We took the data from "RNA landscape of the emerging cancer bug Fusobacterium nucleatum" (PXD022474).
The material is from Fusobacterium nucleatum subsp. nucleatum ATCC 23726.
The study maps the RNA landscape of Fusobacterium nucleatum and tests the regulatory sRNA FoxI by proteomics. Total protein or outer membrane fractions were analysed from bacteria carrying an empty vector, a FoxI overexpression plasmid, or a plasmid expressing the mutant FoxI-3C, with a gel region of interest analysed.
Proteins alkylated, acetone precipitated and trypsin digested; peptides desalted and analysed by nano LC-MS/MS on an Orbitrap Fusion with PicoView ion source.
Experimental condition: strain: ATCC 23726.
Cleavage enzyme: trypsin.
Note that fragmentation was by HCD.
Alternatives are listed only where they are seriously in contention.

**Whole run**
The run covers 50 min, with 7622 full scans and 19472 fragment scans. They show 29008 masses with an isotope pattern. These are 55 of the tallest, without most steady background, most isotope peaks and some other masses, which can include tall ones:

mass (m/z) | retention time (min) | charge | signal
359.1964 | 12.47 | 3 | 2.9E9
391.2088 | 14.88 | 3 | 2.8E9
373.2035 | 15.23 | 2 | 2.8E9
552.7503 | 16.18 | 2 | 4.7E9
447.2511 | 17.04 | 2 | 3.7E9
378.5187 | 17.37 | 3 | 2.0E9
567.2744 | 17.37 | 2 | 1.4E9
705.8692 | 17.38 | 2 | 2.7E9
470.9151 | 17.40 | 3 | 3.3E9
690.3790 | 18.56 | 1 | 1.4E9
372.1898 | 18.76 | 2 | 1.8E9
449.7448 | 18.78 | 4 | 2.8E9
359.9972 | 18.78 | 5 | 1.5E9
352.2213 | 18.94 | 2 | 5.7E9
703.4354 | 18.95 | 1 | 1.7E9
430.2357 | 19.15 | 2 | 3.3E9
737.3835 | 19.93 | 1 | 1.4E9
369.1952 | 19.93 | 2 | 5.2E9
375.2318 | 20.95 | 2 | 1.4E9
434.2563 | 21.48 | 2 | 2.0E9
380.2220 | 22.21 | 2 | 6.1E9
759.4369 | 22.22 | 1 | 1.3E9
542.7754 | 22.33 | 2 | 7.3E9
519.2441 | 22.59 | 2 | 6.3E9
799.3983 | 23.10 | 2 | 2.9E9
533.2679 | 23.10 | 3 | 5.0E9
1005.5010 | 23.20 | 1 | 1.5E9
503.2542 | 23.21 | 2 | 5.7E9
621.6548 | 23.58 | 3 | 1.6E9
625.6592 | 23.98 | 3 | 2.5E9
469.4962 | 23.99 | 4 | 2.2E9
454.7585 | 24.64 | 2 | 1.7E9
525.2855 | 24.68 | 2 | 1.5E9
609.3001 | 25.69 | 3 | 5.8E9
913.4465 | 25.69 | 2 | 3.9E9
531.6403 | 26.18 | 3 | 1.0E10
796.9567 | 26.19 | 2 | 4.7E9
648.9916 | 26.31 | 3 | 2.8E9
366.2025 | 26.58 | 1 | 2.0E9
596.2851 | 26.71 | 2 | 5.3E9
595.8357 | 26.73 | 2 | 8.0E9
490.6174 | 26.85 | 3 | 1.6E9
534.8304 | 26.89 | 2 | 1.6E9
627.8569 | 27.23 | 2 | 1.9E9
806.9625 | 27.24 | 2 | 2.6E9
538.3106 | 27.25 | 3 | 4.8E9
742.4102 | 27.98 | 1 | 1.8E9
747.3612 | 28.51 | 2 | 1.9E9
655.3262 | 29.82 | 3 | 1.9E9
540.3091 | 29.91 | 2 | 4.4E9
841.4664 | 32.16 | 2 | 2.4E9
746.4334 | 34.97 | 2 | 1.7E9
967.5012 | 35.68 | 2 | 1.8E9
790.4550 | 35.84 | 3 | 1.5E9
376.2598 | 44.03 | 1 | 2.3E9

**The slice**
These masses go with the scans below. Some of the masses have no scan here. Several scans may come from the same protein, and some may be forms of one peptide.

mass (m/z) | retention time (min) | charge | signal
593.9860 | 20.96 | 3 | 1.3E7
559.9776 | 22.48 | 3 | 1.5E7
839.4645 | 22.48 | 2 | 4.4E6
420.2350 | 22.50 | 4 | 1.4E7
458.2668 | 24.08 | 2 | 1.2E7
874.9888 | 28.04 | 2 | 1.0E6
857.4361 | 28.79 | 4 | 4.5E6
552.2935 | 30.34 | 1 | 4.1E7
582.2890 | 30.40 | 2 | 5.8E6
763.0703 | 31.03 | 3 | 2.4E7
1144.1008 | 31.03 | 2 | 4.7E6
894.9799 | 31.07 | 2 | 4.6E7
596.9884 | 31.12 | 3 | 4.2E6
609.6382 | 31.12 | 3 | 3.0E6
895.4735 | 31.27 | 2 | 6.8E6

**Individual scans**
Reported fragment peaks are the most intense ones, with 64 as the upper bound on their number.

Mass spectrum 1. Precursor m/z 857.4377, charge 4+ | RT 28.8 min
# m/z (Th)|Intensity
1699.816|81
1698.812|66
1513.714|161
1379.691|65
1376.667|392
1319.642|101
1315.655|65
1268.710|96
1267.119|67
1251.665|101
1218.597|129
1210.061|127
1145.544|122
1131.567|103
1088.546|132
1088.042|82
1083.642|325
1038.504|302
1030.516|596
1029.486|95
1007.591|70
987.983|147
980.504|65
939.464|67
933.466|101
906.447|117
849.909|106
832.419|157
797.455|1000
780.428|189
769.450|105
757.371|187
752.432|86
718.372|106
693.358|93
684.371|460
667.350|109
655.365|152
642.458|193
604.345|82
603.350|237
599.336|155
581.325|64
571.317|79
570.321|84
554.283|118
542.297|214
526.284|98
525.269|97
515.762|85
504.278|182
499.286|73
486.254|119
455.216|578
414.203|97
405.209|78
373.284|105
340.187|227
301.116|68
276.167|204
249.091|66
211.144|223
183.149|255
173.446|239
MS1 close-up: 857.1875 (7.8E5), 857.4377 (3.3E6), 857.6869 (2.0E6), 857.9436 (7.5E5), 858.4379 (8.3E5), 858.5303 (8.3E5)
Proposed peptides:
#1 AALKDANIPLEDVTYINAHGTSTPTNDVVETR via the M+1 peak, very strong, 99%
Source protein: 3-oxoacyl-[acyl-carrier-protein] synthase 2 (fabF, D5RC74)
Peak assignments: 183.149 = internal IP-28, 211.144 = internal IP, 276.167 = y2, 301.116 = internal DAN, 340.187 = internal PLE, 405.209 = y3, 455.216 = internal PLED, 499.286 = b5, 504.278 = y4, 515.762 = y9^2, 554.283 = internal PLEDV, 570.321 = b6, 603.350 = y5, 667.350 = b7-17, 684.371 = b7, 718.372 = y6, 757.371 = y14^2, 780.428 = b8-17, 797.455 = b8, 832.419 = y7, 849.909 = y16^2, 906.447 = y17^2, 933.466 = y8, 987.983 = y18^2, 1007.591 = b10, 1029.486 = y19-18^2, 1030.516 = y9, 1038.504 = y19^2, 1088.042 = y20^2, 1088.546 = y20^2 13C, 1131.567 = y10, 1145.544 = y21^2, 1210.061 = y22^2, 1218.597 = y11, 1251.665 = b12, 1319.642 = y12, 1376.667 = y13, 1513.714 = y14, 1698.812 = y16, 1699.816 = y16 13C

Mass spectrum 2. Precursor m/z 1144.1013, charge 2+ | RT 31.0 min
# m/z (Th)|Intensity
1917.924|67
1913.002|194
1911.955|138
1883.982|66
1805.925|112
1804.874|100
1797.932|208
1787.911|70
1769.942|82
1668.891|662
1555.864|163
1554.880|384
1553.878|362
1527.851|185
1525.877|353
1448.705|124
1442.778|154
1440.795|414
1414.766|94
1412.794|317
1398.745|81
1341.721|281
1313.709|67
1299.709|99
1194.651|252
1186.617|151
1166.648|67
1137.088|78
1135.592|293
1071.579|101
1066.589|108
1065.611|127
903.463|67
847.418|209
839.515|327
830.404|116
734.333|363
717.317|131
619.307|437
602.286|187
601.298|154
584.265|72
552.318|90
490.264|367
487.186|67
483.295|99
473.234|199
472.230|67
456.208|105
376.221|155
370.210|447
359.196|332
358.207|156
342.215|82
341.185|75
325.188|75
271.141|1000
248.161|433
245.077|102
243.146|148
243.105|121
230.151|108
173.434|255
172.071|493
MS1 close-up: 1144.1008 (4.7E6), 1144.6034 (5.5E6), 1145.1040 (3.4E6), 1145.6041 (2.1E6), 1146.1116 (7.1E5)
Proposed peptides:
#1 GNVVISIRPEEFVIDENQTK, very strong, 99%
Source protein: Fe(3+) ions import ATP-binding protein FbpC (fbpC, Q8RGC8)
Peak assignments: 172.071 = b2, 230.151 = y2-18, 243.146 = a3, 245.077 = internal DE, 248.161 = y2, 271.141 = b3, 342.215 = a4, 358.207 = y3-18, 359.196 = y3-17, 370.210 = b4, 376.221 = y3, 473.234 = y4-17, 483.295 = b5, 490.264 = y4, 552.318 = b6-18, 601.298 = y5-18, 602.286 = y5-17, 619.307 = y5, 717.317 = y6-17, 734.333 = y6, 839.515 = b8, 847.418 = y7, 1065.611 = b10, 1135.592 = precursor-17^2, 1194.651 = b11, 1341.721 = b12, 1412.794 = a13, 1440.795 = b13, 1448.705 = y12, 1525.877 = a14, 1553.878 = b14, 1554.880 = b14 13C, 1668.891 = b15, 1769.942 = a16, 1797.932 = b16

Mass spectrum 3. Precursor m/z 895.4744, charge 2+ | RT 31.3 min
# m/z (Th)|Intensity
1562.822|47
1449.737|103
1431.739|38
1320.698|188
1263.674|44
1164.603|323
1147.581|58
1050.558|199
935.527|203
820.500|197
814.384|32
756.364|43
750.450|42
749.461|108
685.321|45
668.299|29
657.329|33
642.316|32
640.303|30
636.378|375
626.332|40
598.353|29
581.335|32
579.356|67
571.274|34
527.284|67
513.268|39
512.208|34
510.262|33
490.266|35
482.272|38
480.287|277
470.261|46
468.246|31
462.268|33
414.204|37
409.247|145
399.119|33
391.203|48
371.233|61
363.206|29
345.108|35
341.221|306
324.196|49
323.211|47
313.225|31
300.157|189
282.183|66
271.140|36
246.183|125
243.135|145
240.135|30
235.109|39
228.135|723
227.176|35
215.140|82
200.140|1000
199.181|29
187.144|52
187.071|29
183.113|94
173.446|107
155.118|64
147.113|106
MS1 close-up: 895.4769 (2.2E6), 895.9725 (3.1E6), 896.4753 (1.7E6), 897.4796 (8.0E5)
Proposed peptides:
#1 NILEGVNN[Deamidated]DAIGVAYVK, very strong, 98%
Source protein: Fe(3+) ions import ATP-binding protein FbpC (fbpC, Q8RGC8)
Peak assignments: 147.113 = y1, 199.181 = internal IL-28, 200.140 = a2, 215.140 = internal LE-28, 227.176 = internal IL, 228.135 = b2, 235.109 = internal AY, 243.135 = internal LE, 246.183 = y2, 300.157 = internal LEG, 313.225 = a3, 323.211 = b3-18, 324.196 = b3-17, 341.221 = b3, 345.108 = internal NN[Deamidated]D, 391.203 = internal GVAY, 409.247 = y3, 470.261 = b4, 480.287 = y4, 510.262 = b5-17, 527.284 = b5, 579.356 = y5, 636.378 = y6, 749.461 = y7, 820.500 = y8, 935.527 = y9, 1050.558 = y10, 1147.581 = y11-17, 1164.603 = y11, 1263.674 = y12, 1320.698 = y13, 1431.739 = y14-18, 1449.737 = y14, 1562.822 = y15

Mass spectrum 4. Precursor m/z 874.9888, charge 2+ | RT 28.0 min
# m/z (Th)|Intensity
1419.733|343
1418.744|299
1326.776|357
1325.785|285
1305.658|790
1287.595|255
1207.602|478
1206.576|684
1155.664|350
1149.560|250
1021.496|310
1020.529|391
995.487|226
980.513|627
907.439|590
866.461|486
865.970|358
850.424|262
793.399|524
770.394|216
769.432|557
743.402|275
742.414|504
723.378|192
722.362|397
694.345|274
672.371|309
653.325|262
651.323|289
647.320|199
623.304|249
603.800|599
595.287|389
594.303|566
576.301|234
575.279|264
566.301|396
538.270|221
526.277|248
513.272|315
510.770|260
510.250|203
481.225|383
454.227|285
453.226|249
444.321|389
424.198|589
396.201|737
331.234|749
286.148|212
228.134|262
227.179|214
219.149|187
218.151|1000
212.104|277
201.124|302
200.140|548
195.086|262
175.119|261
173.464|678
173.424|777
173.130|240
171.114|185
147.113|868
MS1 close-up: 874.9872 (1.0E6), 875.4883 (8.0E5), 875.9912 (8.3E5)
Proposed peptides:
#1 GATGHGLGAAGGIEGVIIAK, very strong, 99%
Source protein: 3-oxoacyl-[acyl-carrier-protein] synthase 2 (fabF, D5RC74)
Peak assignments: 147.113 = y1, 171.114 = internal GL, 200.140 = y2-18, 201.124 = y2-17, 212.104 = b3-18, 218.151 = y2, 228.134 = internal GLG, 331.234 = y3, 396.201 = a5, 424.198 = b5, 444.321 = y4, 454.227 = b12^2, 510.770 = b13^2, 575.279 = b14^2, 594.303 = b7, 603.800 = b15^2, 651.323 = b8, 653.325 = b16^2, 722.362 = b9, 793.399 = b10, 850.424 = b11, 865.970 = precursor-18^2, 907.439 = b12, 1020.529 = b13, 1149.560 = b14, 1155.664 = y13, 1206.576 = b15, 1305.658 = b16, 1325.785 = y15, 1418.744 = b17

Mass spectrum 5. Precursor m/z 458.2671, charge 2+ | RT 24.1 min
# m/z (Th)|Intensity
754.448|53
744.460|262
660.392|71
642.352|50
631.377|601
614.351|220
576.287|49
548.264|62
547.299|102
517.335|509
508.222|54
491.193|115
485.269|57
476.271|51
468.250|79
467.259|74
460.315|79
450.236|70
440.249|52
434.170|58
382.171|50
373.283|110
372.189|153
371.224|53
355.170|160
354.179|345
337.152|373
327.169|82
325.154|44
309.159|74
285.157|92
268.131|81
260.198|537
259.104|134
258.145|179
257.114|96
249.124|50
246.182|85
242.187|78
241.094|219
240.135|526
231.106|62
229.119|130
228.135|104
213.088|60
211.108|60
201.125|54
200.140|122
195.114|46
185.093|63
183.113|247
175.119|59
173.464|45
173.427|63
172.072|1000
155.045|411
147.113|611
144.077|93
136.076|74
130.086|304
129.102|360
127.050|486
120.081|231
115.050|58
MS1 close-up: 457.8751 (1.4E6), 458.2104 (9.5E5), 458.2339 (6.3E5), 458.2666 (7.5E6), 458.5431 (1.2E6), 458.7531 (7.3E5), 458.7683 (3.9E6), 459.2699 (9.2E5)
Proposed peptides:
#1 GNLNGSILK, very strong, 99%
Source protein: Fe(3+) ions import ATP-binding protein FbpC (fbpC, Q8RGC8)
Peak assignments: 129.102 = y1-18, 130.086 = y1-17, 144.077 = a2, 147.113 = y1, 155.045 = b2-17, 172.072 = b2, 183.113 = internal SI-18, 200.140 = internal NL-28, 201.125 = internal SI, 228.135 = internal NL, 240.135 = internal GSI-18, 241.094 = internal NGS-18, 242.187 = y2-18, 258.145 = internal GSI, 259.104 = internal NGS, 260.198 = y2, 268.131 = b3-17, 285.157 = b3, 372.189 = internal LNGS, 373.283 = y3, 382.171 = b4-17, 460.315 = y4, 517.335 = y5, 614.351 = y6-17, 631.377 = y6, 744.460 = y7

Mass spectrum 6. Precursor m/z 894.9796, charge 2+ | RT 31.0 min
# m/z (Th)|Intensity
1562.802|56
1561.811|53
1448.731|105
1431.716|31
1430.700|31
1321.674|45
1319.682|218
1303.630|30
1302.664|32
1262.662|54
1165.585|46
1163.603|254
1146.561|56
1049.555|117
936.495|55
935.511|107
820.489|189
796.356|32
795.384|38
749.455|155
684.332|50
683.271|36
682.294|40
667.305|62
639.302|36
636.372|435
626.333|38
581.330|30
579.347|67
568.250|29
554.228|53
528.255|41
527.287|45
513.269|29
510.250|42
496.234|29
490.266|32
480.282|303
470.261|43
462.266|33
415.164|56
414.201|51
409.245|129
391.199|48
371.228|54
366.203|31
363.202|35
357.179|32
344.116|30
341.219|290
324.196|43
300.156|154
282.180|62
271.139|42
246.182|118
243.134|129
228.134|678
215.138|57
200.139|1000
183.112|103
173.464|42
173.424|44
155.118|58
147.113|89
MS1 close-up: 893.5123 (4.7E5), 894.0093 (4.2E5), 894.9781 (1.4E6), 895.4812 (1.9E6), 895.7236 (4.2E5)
Relative to scan 3, the neutral mass is about 0.99 Da lighter. The peaks in common include that scan's y2, y3, y4, y5, y6, y7, y8 and y9. Shifted by that mass: scan 3's y10 to 1049.555, y11 to 1163.603, y12 to 1262.662, y13 to 1319.682, y14 to 1448.731.
Proposed peptides:
#1 NILEGVNNDAIGVAYVK, very strong, 99%
Source protein: Fe(3+) ions import ATP-binding protein FbpC (fbpC, Q8RGC8)
Peak assignments: 147.113 = y1, 200.139 = a2, 215.138 = internal LE-28, 228.134 = b2, 243.134 = internal LE, 246.182 = y2, 271.139 = internal GVN, 300.156 = internal LEG, 324.196 = b3-17, 341.219 = b3, 357.179 = internal DAIG, 391.199 = internal GVAY, 409.245 = y3, 414.201 = internal NDAI, 470.261 = b4, 480.282 = y4, 510.250 = b5-17, 527.287 = b5, 579.347 = y5, 636.372 = y6, 749.455 = y7, 820.489 = y8, 935.511 = y9, 1049.555 = y10, 1146.561 = y11-17, 1163.603 = y11, 1262.662 = y12, 1302.664 = y13-17, 1319.682 = y13, 1430.700 = y14-18, 1431.716 = y14-17, 1448.731 = y14, 1561.811 = y15, 1562.802 = y15 13C

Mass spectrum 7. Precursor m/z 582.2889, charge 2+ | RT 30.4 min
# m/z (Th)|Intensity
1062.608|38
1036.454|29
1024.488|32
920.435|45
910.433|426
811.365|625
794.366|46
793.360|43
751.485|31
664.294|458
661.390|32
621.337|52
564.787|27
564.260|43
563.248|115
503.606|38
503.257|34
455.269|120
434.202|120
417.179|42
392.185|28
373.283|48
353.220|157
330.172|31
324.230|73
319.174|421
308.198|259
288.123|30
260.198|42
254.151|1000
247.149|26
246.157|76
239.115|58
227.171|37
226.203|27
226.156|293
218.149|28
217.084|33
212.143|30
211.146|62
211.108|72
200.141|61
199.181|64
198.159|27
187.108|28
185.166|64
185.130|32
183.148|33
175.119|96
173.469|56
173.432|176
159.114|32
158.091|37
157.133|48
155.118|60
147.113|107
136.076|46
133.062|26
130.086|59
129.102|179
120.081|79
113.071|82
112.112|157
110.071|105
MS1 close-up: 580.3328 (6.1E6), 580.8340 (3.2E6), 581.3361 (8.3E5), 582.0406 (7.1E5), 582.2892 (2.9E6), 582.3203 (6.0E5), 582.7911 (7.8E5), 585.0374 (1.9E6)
Proposed peptides:
#1 [Delta:H(2)C(2)]-INVFTEDGSR, strong, 85%
Source protein: Fe(3+) ions import ATP-binding protein FbpC (fbpC, Q8RGC8)
Peak assignments: 112.112 = a1, 120.081 = immonium F, 158.091 = y1-17, 175.119 = y1, 226.156 = a2, 254.151 = b2, 319.174 = y3, 353.220 = b3, 417.179 = y4-17, 434.202 = y4, 563.248 = y5, 664.294 = y6, 793.360 = y7-18, 811.365 = y7, 910.433 = y8

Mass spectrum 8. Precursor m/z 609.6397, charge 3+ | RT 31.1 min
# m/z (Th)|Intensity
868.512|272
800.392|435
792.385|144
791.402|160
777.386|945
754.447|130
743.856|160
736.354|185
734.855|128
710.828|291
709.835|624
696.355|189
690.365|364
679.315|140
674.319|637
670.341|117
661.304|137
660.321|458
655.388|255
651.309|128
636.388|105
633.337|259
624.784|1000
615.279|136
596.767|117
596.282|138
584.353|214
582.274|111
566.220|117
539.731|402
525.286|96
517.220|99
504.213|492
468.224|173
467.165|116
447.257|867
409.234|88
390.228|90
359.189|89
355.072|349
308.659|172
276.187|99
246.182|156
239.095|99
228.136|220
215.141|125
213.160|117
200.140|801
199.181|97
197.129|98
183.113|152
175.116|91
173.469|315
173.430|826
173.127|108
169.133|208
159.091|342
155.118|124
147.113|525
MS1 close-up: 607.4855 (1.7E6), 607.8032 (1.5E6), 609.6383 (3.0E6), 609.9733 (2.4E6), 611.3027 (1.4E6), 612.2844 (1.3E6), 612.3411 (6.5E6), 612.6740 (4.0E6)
Proposed peptides:
#1 NILEGVNNDAIGVAYVK with a calcium ion in place of two protons (+37.947 Da) (unlocalised), very weak, 25%
Source protein: Fe(3+) ions import ATP-binding protein FbpC (fbpC, Q8RGC8), if the peptide is right
Peak assignments: 147.113 = y1, 200.140 = a2, 228.136 = b2, 246.182 = y2, 679.315 = y13^2, 734.855 = y14-18^2, 743.856 = y14^2, 800.392 = y15^2

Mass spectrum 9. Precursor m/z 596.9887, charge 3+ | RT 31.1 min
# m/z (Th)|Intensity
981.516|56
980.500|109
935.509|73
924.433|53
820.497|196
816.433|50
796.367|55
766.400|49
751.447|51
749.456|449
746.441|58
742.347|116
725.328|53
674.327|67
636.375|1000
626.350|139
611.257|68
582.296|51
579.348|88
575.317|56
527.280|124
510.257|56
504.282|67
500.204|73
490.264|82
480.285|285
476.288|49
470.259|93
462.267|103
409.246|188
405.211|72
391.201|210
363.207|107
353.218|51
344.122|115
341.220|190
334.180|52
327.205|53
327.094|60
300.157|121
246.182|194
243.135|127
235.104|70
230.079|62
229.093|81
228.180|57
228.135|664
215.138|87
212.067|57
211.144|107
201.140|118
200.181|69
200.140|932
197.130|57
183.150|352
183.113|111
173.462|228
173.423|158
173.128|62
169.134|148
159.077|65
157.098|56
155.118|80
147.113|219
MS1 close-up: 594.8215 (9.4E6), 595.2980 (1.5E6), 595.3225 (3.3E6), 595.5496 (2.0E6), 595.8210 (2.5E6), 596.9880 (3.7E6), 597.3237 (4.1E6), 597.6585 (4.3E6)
Same neutral mass as scan 6, in a different charge state and at about the same time. Recurring here: scan 6's y2, y3, y4, y5, y6, y7, y8 and y9.
Proposed peptides:
#1 NILEGVNNDAIGVAYVK, very strong, 99%
Source protein: Fe(3+) ions import ATP-binding protein FbpC (fbpC, Q8RGC8)
Peak assignments: 147.113 = y1, 157.098 = internal GV, 200.140 = a2, 215.138 = internal LE-28, 228.135 = b2, 229.093 = internal NN, 230.079 = internal ND, 243.135 = internal LE, 246.182 = y2, 300.157 = internal LEG, 341.220 = b3, 344.122 = internal NND, 391.201 = internal GVAY, 409.246 = y3, 470.259 = b4, 480.285 = y4, 510.257 = b5-17, 527.280 = b5, 579.348 = y5, 582.296 = y11^2, 626.350 = b6, 636.375 = y6, 749.456 = y7, 820.497 = y8, 935.509 = y9

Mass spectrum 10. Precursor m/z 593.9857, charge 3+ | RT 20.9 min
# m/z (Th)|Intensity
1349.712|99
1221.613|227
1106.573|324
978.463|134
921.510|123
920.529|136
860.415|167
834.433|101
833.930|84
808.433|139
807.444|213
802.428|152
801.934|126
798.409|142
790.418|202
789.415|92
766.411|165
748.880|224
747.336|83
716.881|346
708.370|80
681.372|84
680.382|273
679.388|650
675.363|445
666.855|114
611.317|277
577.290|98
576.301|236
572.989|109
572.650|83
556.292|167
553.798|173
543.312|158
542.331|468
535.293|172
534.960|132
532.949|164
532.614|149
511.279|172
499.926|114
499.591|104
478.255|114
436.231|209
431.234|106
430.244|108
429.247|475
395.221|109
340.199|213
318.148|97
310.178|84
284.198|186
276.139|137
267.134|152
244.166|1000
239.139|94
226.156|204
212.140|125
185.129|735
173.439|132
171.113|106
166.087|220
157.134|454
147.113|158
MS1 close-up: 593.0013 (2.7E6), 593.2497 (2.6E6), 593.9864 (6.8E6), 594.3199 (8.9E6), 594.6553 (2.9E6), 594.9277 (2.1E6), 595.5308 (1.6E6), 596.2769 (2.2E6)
Proposed peptides:
#1 IAVM[Oxidation]KDGEIQHLGQPK, very strong, 99%
Source protein: Fe(3+) ions import ATP-binding protein FbpC (fbpC, Q8RGC8)
Peak assignments: 147.113 = y1, 157.134 = a2, 171.113 = internal AV, 185.129 = b2, 226.156 = y2-18, 244.166 = y2, 276.139 = internal M[Oxidation]K, 284.198 = b3, 318.148 = internal AVM[Oxidation], 340.199 = y6^2, 429.247 = y4, 431.234 = b4, 436.231 = internal QHLG, 478.255 = b9-18^2, 499.591 = y13^3, 499.926 = y13^3 13C, 532.614 = y14^3, 532.949 = y14^3 13C, 542.331 = y5, 553.798 = y10^2, 556.292 = y15^3, 572.650 = precursor-64^3, 572.989 = precursor-64^3 13C, 611.317 = y11^2, 666.855 = y12-17^2, 675.363 = y12^2, 679.388 = y6, 716.881 = y13-64^2, 748.880 = y13^2, 766.411 = y14-64^2, 789.415 = y14-18^2, 790.418 = y7-17, 798.409 = y14^2, 801.934 = y15-64^2, 807.444 = y7, 833.930 = y15^2, 834.433 = y15^2 13C, 860.415 = b8, 920.529 = y8, 1106.573 = y10, 1221.613 = y11, 1349.712 = y12

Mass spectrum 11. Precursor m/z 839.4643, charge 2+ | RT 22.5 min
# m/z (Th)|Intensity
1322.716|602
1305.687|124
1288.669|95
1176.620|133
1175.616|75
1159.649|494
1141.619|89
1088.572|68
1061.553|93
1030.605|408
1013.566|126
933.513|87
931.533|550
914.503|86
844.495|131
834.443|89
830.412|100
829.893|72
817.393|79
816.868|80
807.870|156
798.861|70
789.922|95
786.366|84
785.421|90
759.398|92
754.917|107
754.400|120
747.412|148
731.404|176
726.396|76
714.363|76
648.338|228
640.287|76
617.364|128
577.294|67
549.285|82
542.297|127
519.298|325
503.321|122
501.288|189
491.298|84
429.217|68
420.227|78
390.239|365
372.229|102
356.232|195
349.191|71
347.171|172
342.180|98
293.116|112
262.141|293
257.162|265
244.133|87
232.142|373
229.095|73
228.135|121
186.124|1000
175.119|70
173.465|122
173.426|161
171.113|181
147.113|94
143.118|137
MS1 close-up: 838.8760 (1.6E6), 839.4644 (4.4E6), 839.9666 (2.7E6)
Proposed peptides:
#1 VAGKYEVSLNNIKDK, very strong, 99%
Source protein: Fe(3+) ions import ATP-binding protein FbpC (fbpC, Q8RGC8)
Peak assignments: 143.118 = a2, 147.113 = y1, 171.113 = b2, 186.124 = internal GK, 228.135 = b3, 229.095 = internal NN, 244.133 = y2-18, 257.162 = internal AGK, 262.141 = y2, 293.116 = internal YE, 342.180 = internal LNN, 349.191 = internal GKY, 356.232 = b4, 372.229 = y3-18, 390.239 = y3, 420.227 = internal AGKY, 491.298 = a5, 501.288 = b5-18, 503.321 = y4, 519.298 = b5, 617.364 = y5, 648.338 = b6, 731.404 = y6, 747.412 = b7, 754.400 = y13^2, 789.922 = y14^2, 817.393 = b8-17, 834.443 = b8, 844.495 = y7, 914.503 = y8-17, 931.533 = y8, 1013.566 = y9-17, 1030.605 = y9, 1061.553 = b10, 1141.619 = y10-18, 1159.649 = y10, 1175.616 = b11, 1288.669 = b12, 1305.687 = y11-17, 1322.716 = y11

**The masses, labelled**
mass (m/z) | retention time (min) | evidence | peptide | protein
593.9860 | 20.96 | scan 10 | IAVM[Oxidation]KDGEIQHLGQPK | fbpC
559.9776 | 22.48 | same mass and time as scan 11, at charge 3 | VAGKYEVSLNNIKDK | fbpC
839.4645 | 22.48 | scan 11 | VAGKYEVSLNNIKDK | fbpC
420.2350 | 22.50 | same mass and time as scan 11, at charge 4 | VAGKYEVSLNNIKDK | fbpC
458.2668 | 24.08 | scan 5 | GNLNGSILK | fbpC
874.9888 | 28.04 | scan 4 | GATGHGLGAAGGIEGVIIAK | fabF
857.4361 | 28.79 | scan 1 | AALKDANIPLEDVTYINAHGTSTPTNDVVETR via the M+1 peak | fabF
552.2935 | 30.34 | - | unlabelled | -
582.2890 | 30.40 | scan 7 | [Delta:H(2)C(2)]-INVFTEDGSR | fbpC
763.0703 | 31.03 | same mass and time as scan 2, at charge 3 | GNVVISIRPEEFVIDENQTK | fbpC
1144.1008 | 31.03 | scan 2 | GNVVISIRPEEFVIDENQTK | fbpC
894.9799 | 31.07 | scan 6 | NILEGVNNDAIGVAYVK | fbpC
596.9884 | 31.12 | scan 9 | NILEGVNNDAIGVAYVK | fbpC
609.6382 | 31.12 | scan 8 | NILEGVNNDAIGVAYVK + a calcium ion in place of two protons (+37.947 Da) (site open) (only a guess) | fbpC, if the peptide is right
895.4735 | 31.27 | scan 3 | NILEGVNN[Deamidated]DAIGVAYVK | fbpC

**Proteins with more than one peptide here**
- Scans 1 and 4: 2 peptides of 3-oxoacyl-[acyl-carrier-protein] synthase 2 (fabF, D5RC74). These scans cover residues 285-316 and 336-355 of its 413 residues.
- Scans 2, 3, 5, 6, 7, 9, 10 and 11: 6 peptides of Fe(3+) ions import ATP-binding protein FbpC (fbpC, Q8RGC8). These scans cover residues 205-220, 243-266, 270-289 and 345-371 of its 371 residues. Scan 8 may belong here too.